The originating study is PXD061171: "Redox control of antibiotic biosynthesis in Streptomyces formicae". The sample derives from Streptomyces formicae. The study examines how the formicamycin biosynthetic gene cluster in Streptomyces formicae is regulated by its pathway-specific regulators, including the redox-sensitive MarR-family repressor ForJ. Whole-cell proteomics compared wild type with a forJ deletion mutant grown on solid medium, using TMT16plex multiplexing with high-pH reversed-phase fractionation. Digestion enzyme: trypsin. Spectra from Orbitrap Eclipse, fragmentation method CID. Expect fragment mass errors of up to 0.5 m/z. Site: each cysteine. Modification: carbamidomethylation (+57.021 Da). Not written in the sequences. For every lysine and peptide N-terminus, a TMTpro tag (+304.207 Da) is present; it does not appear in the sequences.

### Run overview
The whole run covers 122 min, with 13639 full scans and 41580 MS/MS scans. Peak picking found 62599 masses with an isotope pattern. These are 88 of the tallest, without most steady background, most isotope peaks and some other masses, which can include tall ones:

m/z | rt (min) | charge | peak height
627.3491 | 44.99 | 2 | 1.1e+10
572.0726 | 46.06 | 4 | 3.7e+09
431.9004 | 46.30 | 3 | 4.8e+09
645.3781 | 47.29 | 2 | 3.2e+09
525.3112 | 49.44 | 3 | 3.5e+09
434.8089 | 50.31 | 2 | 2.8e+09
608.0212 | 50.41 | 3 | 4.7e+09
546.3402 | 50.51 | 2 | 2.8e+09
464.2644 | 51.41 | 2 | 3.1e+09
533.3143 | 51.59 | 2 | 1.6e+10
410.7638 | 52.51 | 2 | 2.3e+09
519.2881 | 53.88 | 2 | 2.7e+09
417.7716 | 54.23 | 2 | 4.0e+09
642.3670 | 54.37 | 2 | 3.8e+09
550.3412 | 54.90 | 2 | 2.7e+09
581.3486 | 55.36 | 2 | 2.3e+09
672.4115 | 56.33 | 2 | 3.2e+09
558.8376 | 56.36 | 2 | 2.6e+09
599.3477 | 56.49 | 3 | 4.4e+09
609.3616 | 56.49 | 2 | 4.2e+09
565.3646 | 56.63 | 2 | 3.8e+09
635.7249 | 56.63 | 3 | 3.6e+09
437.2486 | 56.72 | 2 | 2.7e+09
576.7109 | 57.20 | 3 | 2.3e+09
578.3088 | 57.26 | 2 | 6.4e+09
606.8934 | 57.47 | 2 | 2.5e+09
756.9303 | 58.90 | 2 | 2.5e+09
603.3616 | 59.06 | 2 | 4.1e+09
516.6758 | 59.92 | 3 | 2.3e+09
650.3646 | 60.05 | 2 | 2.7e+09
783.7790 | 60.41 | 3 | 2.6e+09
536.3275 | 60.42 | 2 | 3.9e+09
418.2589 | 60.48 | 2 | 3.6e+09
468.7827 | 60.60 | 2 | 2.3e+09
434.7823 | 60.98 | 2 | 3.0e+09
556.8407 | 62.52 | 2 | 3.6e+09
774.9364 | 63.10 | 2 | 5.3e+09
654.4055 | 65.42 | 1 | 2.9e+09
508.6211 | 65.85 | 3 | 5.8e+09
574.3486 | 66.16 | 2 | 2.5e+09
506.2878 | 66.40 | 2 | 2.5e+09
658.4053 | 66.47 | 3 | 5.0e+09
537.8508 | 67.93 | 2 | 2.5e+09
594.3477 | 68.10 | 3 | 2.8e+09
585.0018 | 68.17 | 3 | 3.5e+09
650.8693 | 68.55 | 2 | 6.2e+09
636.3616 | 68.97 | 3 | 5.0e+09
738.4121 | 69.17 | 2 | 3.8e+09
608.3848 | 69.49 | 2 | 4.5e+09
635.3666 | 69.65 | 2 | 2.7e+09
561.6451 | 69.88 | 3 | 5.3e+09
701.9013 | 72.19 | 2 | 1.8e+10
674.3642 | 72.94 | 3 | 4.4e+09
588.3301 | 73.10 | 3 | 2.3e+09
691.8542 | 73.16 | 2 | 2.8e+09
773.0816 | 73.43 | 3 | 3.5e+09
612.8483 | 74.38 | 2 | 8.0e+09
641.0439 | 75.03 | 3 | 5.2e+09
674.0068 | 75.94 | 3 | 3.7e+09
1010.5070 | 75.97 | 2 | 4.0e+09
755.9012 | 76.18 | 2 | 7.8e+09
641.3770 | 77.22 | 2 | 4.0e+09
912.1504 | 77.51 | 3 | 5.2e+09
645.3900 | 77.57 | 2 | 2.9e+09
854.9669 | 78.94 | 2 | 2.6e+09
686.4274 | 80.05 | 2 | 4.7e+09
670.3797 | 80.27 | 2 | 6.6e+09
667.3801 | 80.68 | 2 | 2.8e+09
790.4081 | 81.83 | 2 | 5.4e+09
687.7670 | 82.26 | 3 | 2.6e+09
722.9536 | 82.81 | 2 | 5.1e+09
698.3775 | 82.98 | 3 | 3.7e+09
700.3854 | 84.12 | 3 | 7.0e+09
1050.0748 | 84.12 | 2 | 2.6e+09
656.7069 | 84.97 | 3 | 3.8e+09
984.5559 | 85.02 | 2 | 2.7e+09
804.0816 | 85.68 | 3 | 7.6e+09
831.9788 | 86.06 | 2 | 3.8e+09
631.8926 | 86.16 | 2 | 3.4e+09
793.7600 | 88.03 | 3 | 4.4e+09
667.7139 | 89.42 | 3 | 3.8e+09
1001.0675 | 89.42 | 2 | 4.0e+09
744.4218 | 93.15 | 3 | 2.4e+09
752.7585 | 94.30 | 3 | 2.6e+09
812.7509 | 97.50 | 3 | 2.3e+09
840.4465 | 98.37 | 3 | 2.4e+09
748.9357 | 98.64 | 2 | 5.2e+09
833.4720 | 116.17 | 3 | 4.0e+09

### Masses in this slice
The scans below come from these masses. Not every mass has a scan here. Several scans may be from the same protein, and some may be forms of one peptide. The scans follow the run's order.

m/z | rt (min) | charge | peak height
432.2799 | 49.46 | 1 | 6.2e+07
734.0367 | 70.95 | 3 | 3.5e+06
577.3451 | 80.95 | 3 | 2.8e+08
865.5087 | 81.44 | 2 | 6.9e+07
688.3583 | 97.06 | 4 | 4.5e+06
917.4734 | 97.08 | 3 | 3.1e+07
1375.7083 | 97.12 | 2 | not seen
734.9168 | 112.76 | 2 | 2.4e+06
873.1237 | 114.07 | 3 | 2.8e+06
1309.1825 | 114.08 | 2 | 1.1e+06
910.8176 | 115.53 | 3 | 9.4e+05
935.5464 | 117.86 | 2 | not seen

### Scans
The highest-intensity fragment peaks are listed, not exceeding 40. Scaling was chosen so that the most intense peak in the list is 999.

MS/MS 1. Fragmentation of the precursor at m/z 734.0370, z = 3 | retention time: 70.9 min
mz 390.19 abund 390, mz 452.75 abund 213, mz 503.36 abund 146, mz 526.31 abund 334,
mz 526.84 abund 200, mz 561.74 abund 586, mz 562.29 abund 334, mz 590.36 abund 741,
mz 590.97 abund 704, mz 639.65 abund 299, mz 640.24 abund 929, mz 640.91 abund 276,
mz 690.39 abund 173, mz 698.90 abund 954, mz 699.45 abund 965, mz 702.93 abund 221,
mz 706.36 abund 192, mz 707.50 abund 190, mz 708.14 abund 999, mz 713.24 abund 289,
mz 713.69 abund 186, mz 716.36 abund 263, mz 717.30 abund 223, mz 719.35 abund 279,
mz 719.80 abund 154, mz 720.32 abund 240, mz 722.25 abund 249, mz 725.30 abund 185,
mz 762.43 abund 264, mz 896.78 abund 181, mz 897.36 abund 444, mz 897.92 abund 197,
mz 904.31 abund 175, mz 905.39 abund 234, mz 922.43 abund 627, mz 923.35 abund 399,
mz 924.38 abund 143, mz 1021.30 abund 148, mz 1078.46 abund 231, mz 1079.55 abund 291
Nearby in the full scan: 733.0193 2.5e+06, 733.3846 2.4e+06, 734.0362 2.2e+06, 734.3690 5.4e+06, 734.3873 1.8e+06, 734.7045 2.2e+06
Fragment assignments:
- 390.19: y4
- 503.36: y5 +L
- 590.36: y6 +S
- 762.43: y8 +DG
- 922.43: y9 +C
- 1078.46: y11 +GV
- 713.24: y15 2+
- 719.35: b4
- 640.24: b11 2+
- 719.80: b12 2+ +C
- 905.39: y9-NH3
- 923.35: y9 isotope
Suggested sequence: VDTVGAGFAGVCDGSLSAGR
Estimated confidence: confident

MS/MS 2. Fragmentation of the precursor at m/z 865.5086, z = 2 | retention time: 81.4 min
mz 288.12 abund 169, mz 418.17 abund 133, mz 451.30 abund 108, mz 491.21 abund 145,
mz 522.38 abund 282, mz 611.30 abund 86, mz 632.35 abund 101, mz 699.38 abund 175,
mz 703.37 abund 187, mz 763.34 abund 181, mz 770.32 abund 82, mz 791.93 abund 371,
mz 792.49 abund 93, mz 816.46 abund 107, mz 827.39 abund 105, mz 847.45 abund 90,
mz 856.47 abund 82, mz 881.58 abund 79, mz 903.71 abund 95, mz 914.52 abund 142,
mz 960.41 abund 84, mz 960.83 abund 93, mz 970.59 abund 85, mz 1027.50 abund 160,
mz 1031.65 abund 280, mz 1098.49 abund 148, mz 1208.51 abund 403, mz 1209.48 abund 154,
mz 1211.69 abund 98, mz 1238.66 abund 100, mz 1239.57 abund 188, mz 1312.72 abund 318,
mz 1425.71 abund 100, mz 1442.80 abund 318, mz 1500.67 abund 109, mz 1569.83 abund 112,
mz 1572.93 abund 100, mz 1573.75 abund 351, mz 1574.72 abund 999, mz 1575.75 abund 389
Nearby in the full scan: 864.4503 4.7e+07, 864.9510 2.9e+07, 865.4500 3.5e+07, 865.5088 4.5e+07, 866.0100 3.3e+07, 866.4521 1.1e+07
Fragment assignments:
- 288.12: y2 +LR
- 699.38: y6
- 770.32: y7 +A
- 827.39: y8 +G
- 914.52: y9 +S
- 1027.50: y10 +L
- 1098.49: y11 +A
- 1211.69: y12 +L
- 1312.72: y13 +T
- 418.17: b1 +L
- 632.35: b3 +TL
- 703.37: b4 +A
- 816.46: b5 +L
- 903.71: b6 +S
- 960.41: b7 +G
- 1031.65: b8 +A
- 1442.80: b12
- 1238.66: b10-H2O
- 1425.71: b12-NH3
- 491.21: a2
- 856.47: precursor-H2O 2+
Suggested sequence: LTLALSGAPQADLR
Estimated confidence: confident

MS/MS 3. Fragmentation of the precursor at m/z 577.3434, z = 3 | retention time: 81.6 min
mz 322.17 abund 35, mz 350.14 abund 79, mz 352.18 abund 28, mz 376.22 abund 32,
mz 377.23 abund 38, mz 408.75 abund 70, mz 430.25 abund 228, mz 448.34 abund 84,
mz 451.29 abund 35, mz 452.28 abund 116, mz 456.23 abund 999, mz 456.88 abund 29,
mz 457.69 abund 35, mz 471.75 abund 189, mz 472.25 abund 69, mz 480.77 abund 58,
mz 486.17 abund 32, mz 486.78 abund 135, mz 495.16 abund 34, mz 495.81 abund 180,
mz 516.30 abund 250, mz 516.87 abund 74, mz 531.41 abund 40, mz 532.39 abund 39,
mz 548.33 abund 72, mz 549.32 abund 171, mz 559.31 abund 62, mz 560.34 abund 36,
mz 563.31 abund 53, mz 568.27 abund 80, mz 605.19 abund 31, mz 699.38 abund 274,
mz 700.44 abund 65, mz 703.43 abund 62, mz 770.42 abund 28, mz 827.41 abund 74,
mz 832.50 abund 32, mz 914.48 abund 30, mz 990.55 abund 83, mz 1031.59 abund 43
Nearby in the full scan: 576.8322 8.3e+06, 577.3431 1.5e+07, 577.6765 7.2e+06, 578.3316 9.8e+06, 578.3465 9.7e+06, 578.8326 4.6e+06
Same neutral mass as scan 2, in a different charge state and at about the same time. The peaks in common include that scan's b4, b8, y6, y7, y8 and y9.
Fragment assignments:
- 699.38: y6
- 770.42: y7 +A
- 827.41: y8 +G
- 914.48: y9 +S
- 457.69: y9 2+
- 703.43: b4
- 452.28: b6 2+ +LS
- 480.77: b7 2+ +G
- 1031.59: b8 +A
- 516.30: b8 2+
- 456.23: y4-H2O
- 471.75: b7-H2O 2+
- 700.44: y6 isotope
Suggested sequence: LTLALSGAPQADLR
Estimated confidence: fairly confident

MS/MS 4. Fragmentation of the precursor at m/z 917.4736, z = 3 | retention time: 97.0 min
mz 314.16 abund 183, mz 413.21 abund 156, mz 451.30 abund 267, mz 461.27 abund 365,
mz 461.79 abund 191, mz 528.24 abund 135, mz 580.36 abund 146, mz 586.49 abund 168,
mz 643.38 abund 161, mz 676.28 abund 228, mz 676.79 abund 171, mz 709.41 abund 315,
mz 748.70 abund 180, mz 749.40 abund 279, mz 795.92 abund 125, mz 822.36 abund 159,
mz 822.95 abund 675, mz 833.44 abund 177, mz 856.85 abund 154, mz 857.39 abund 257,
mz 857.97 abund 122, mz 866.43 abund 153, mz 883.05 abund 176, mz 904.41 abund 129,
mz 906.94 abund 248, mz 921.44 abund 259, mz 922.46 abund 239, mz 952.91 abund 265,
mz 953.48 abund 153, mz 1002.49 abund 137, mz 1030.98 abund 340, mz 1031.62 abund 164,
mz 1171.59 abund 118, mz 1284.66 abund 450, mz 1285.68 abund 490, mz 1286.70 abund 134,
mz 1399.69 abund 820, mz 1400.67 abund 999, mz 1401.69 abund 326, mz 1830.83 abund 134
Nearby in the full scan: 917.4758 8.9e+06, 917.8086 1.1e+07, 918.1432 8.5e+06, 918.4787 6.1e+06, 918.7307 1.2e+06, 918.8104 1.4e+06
Fragment assignments:
- 451.30: y1 +K
- 580.36: y2 +E
- 709.41: y3 +E
- 921.44: y5 +PD
- 461.27: y5 2+
- 676.28: y9 2+
- 1171.59: b7
- 586.49: b7 2+
- 1284.66: b8 +I
- 1399.69: b9 +D
- 748.70: b10 2+ +P
- 822.36: b11 2+ +F
- 866.43: b12 2+ +S
- 904.41: y5-NH3
- 1002.49: y6-H2O
- 856.85: b12-H2O 2+
- 906.94: b13-H2O 2+ or b13-NH3 2+
Suggested sequence: TWISSYEIDPFSVPDEEK
Estimated confidence: fairly confident

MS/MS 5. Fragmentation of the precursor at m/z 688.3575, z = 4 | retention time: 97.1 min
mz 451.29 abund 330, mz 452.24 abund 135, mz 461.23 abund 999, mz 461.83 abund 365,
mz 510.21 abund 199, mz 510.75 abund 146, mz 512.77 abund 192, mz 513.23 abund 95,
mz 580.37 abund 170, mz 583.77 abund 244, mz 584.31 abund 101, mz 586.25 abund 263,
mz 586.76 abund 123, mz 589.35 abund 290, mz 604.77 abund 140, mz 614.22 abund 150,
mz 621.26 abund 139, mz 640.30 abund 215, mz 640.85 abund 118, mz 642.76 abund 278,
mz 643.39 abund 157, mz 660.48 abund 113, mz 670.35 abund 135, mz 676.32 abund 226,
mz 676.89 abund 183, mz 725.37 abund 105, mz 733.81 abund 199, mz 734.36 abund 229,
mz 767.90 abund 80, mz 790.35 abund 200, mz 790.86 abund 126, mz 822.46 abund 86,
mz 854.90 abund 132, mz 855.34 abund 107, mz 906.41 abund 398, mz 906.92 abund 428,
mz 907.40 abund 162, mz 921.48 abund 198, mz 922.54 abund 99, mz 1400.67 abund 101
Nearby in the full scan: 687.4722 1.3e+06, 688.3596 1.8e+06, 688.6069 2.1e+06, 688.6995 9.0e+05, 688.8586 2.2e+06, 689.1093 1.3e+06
The same neutral mass as scan 4, at another charge and at about the same time. Shared peaks include that scan's b11 2+, y1, y2, y5, y5 2+ and y9 2+.
Fragment assignments:
- 451.29: y1 +K
- 580.37: y2 +E
- 921.48: y5 +PDE
- 461.23: y5 2+
- 510.75: y6 2+ +V
- 676.32: y9 2+ +PFS
- 734.36: y10 2+ +D
- 790.35: y11 2+ +I
- 854.90: y12 2+ +E
- 822.46: b11 2+
- 906.92: b13-H2O 2+
- 452.24: y1 isotope
- 922.54: y5 isotope
Suggested sequence: TWISSYEIDPFSVPDEEK
Estimated confidence: fairly confident

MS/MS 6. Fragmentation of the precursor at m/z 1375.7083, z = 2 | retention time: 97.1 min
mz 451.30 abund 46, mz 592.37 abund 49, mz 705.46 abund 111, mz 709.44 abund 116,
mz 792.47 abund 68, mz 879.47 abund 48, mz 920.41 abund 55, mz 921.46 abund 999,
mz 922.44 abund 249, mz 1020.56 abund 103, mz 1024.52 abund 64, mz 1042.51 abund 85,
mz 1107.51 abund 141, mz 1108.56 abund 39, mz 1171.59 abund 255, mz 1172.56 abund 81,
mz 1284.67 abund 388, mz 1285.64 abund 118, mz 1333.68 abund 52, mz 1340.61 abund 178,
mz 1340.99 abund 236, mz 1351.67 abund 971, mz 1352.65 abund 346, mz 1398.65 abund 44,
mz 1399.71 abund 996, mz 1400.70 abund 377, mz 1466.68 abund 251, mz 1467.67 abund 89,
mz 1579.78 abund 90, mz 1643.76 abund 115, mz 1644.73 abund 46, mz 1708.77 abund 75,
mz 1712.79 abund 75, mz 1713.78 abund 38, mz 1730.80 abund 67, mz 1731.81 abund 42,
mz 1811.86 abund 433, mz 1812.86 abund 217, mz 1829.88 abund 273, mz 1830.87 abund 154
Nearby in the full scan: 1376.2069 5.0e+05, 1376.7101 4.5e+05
The same neutral mass as scan 4, in a different charge state and at about the same time. Shared peaks include that scan's b7, b8, b9, y1, y3 and y5.
Fragment assignments:
- 451.30: y1 +K
- 709.44: y3 +EE
- 921.46: y5 +PD
- 1020.56: y6 +V
- 1107.51: y7 +S
- 1351.67: y9 +PF
- 1466.68: y10 +D
- 1579.78: y11 +I
- 1708.77: y12 +E
- 592.37: b2 +TW
- 705.46: b3 +I
- 792.47: b4 +S
- 879.47: b5 +S
- 1042.51: b6 +Y
- 1171.59: b7 +E
- 1284.67: b8 +I
- 1399.71: b9 +D
- 1643.76: b11 +PF
- 1730.80: b12 +S
- 1829.88: b13 +V
- 1333.68: y9-H2O
- 1024.52: b6-H2O
- 1712.79: b12-H2O
- 1811.86: b13-H2O
- 922.44: y5 isotope
- 1108.56: y7 isotope
- 1172.56: b7 isotope
- 1285.64: b8 isotope
- 1352.65: y9 isotope
- 1400.70: b9 isotope
- 1467.67: y10 isotope
- 1644.73: b11 isotope
- 1713.78: b12-H2O isotope
- 1731.81: b12 isotope
- 1812.86: b13-H2O isotope
- 1830.87: b13 isotope
Suggested sequence: TWISSYEIDPFSVPDEEK
Estimated confidence: confident

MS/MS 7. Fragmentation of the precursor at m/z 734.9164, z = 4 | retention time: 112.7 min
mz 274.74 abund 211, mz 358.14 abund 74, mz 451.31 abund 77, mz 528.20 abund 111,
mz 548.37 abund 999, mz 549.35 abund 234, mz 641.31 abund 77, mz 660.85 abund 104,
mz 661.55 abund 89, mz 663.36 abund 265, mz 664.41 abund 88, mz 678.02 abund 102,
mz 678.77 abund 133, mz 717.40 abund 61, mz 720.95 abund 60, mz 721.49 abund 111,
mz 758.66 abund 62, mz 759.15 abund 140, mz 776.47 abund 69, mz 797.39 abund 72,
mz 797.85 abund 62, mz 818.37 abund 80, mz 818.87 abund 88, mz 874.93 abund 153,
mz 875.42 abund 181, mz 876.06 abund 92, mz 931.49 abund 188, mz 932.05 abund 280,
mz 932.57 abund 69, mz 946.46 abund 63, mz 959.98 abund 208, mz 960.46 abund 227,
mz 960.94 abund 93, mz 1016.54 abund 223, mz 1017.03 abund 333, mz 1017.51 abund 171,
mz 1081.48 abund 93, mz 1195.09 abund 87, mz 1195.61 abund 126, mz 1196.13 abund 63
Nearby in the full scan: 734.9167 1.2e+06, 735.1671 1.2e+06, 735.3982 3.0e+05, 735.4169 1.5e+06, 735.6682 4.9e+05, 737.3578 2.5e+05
Fragment assignments:
- 960.46: y10
- 1195.61: y24 2+
- 875.42: b15 2+
- 931.49: b16 2+ +L
- 1016.54: b18 2+ +LG
- 717.40: y7-H2O
- 641.31: b4-H2O
Suggested sequence: GALIGADFTADGLLELLGAPAYAALAR with an M+2 precursor
Estimated confidence: tentative

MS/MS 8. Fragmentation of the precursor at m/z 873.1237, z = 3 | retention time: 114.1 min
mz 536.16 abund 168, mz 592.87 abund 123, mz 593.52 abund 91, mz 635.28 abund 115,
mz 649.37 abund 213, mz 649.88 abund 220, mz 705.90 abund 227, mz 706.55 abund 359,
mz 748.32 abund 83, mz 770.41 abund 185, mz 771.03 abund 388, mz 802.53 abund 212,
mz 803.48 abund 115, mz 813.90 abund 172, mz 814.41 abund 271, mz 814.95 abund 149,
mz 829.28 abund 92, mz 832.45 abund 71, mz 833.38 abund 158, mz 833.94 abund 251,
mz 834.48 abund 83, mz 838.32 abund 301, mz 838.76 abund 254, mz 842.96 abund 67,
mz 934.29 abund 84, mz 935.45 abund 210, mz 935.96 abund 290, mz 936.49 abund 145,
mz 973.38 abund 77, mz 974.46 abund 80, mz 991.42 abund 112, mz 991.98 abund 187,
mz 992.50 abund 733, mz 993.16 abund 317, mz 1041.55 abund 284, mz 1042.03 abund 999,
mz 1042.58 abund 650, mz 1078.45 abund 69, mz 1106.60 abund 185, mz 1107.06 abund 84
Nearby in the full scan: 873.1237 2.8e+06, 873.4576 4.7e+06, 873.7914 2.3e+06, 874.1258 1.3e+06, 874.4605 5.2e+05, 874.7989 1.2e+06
Fragment assignments:
- 536.16: y5
- 635.28: y6 +V
- 748.32: y7 +L
- 934.29: y8 +W
- 991.42: y9 +G
- 1078.45: y10 +S
- 802.53: b5
- 705.90: b11 2+
- 770.41: b12 2+ +E
- 814.41: b13 2+ +S
- 842.96: b14 2+ +G
- 935.96: b15 2+ +W
- 992.50: b16 2+ +L
- 1042.03: b17 2+ +V
- 1106.60: b18 2+ +E
- 973.38: y9-H2O
- 803.48: b5 isotope
Suggested sequence: VADVLPVDALLESGWLVEDGES
Estimated confidence: fairly confident

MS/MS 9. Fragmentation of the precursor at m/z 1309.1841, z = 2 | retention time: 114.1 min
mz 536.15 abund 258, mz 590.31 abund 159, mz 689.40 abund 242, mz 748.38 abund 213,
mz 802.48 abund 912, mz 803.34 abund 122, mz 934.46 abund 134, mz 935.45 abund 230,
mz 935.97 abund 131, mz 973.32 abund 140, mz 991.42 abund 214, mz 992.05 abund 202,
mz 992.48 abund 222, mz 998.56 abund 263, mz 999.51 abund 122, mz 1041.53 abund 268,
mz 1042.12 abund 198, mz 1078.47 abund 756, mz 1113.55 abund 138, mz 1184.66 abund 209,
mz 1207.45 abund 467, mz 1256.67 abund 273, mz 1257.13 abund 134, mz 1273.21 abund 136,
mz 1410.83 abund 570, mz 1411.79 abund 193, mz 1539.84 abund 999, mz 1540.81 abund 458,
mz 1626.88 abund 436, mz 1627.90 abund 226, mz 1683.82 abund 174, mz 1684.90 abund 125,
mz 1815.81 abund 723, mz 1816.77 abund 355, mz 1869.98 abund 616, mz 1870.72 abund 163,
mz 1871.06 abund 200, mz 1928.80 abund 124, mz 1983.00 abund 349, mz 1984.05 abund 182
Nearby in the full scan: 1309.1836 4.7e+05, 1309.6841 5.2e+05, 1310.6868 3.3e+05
The same neutral mass as scan 8, in a different charge state and at about the same time. Recurring here: that scan's b5, y5, y7, y8, y9 and y10.
Fragment assignments:
- 536.15: y5
- 748.38: y7 +LV
- 934.46: y8 +W
- 991.42: y9 +G
- 1078.47: y10 +S
- 1207.45: y11 +E
- 1815.81: y17
- 1928.80: y18 +L
- 590.31: b3 +VAD
- 689.40: b4 +V
- 802.48: b5 +L
- 998.56: b7 +PV
- 1113.55: b8 +D
- 1184.66: b9 +A
- 1410.83: b11 +LL
- 1539.84: b12 +E
- 1626.88: b13 +S
- 1683.82: b14 +G
- 1869.98: b15 +W
- 1983.00: b16 +L
- 973.32: y9-H2O
- 803.34: b5 isotope
- 999.51: b7 isotope
- 1411.79: b11 isotope
- 1540.81: b12 isotope
- 1627.90: b13 isotope
- 1684.90: b14 isotope
- 1816.77: y17 isotope
- 1984.05: b16 isotope
Suggested sequence: VADVLPVDALLESGWLVEDGES
Estimated confidence: confident

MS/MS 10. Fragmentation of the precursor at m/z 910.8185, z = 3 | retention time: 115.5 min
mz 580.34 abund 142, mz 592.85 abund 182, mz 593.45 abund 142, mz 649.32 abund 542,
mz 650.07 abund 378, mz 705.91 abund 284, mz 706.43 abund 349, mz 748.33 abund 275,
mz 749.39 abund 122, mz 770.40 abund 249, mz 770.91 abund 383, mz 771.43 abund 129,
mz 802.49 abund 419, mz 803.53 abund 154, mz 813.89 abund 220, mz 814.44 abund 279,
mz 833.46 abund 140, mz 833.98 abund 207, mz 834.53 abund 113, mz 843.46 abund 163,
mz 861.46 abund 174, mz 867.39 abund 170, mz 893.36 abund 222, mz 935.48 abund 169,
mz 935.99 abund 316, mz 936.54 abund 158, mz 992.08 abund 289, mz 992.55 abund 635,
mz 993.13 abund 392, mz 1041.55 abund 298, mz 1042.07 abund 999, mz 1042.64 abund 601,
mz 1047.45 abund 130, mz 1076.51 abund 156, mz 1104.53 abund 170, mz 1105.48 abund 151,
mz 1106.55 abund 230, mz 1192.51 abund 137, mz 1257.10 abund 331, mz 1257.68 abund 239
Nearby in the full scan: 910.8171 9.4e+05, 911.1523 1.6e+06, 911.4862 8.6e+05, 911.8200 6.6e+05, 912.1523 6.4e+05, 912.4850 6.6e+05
Compared with scan 9, the neutral mass is about 113.08 Da heavier. Shared peaks include scan 9's b5. Moved by the same mass: scan 9's y5 to 649.32 (y6 here), y7 to 861.46 (y8 here), y8 to 1047.45 (y9 here), y9 to 1104.53 (y10 here).
Fragment assignments:
- 649.32: y6
- 748.33: y7 +V
- 861.46: y8 +L
- 1047.45: y9 +W
- 1104.53: y10 +G
- 802.49: b5
- 706.43: b11 2+
- 770.91: b12 2+ +E
- 814.44: b13 2+ +S
- 935.99: b15 2+ +GW
- 992.55: b16 2+ +L
- 1042.07: b17 2+ +V
- 1257.10: b21 2+
- 843.46: y8-H2O
- 833.46: b14-H2O 2+
- 749.39: y7 isotope
- 803.53: b5 isotope
- 1105.48: y10 isotope
Suggested sequence: VADVLPVDALLESGWLVEDGESL
Estimated confidence: fairly confident

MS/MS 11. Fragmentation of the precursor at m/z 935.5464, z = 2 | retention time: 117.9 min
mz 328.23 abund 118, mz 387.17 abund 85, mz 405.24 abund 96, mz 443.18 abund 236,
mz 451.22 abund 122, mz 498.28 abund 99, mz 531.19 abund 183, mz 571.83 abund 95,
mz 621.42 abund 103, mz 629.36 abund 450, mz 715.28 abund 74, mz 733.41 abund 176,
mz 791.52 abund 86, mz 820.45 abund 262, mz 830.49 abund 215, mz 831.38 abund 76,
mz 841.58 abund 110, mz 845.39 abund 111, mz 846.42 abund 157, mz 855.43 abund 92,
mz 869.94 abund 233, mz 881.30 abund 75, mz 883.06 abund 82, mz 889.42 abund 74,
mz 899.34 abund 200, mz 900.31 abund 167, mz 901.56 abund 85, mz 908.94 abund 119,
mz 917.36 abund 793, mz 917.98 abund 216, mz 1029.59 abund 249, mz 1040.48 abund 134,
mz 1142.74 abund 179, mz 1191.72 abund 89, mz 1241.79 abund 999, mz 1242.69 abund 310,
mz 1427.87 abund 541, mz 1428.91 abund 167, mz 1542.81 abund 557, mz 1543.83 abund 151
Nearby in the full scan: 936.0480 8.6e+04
Fragment assignments:
- 328.23: y3 +PVL
- 443.18: y4 +D
- 629.36: y6 +GE
- 841.58: y8 +LV
- 1040.48: y10 +AQ
- 830.49: b5
- 901.56: b6 +A
- 1029.59: b7 +Q
- 1142.74: b8 +L
- 1241.79: b9 +V
- 1427.87: b11 +GE
- 1542.81: b12 +D
- 831.38: b5 isotope
- 1242.69: b9 isotope
- 1428.91: b11 isotope
- 1543.83: b12 isotope
Suggested sequence: ILDAIAQLVGEDPVL
Estimated confidence: confident

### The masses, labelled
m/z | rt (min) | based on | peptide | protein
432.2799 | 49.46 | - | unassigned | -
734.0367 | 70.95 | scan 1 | VDTVGAGFAGVCDGSLSAGR | Uncharacterized protein (A0A291QCN0)
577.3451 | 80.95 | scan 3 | LTLALSGAPQADLR | Uncharacterized protein (A0A291QCN0)
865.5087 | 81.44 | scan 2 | LTLALSGAPQADLR | Uncharacterized protein (A0A291QCN0)
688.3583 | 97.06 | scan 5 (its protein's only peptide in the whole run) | TWISSYEIDPFSVPDEEK | TldD family protein, Actinobacterial subgroup (A0A291Q4W2) (rests on one peptide)
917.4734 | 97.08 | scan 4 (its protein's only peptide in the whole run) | TWISSYEIDPFSVPDEEK | TldD family protein, Actinobacterial subgroup (A0A291Q4W2) (rests on one peptide)
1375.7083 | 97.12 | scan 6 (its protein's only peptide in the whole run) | TWISSYEIDPFSVPDEEK | TldD family protein, Actinobacterial subgroup (A0A291Q4W2) (rests on one peptide)
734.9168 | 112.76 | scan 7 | GALIGADFTADGLLELLGAPAYAALAR with an M+2 precursor (uncertain) | Uncharacterized protein (A0A291QCN0), if the peptide is right
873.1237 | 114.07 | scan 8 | VADVLPVDALLESGWLVEDGES | Uncharacterized protein (A0A291QCN0)
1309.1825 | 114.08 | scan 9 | VADVLPVDALLESGWLVEDGES | Uncharacterized protein (A0A291QCN0)
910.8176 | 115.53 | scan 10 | VADVLPVDALLESGWLVEDGESL | Uncharacterized protein (A0A291QCN0)
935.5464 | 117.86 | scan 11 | ILDAIAQLVGEDPVL | Uncharacterized protein (A0A291QCN0)

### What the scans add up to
- Scans 1, 2, 3, 8, 9, 10 and 11: 5 peptides of Uncharacterized protein (KY5_4364, A0A291QCN0). These scans cover residues 85-107, 206-219 and 450-484 of its 507 residues. Scan 7 may belong here too.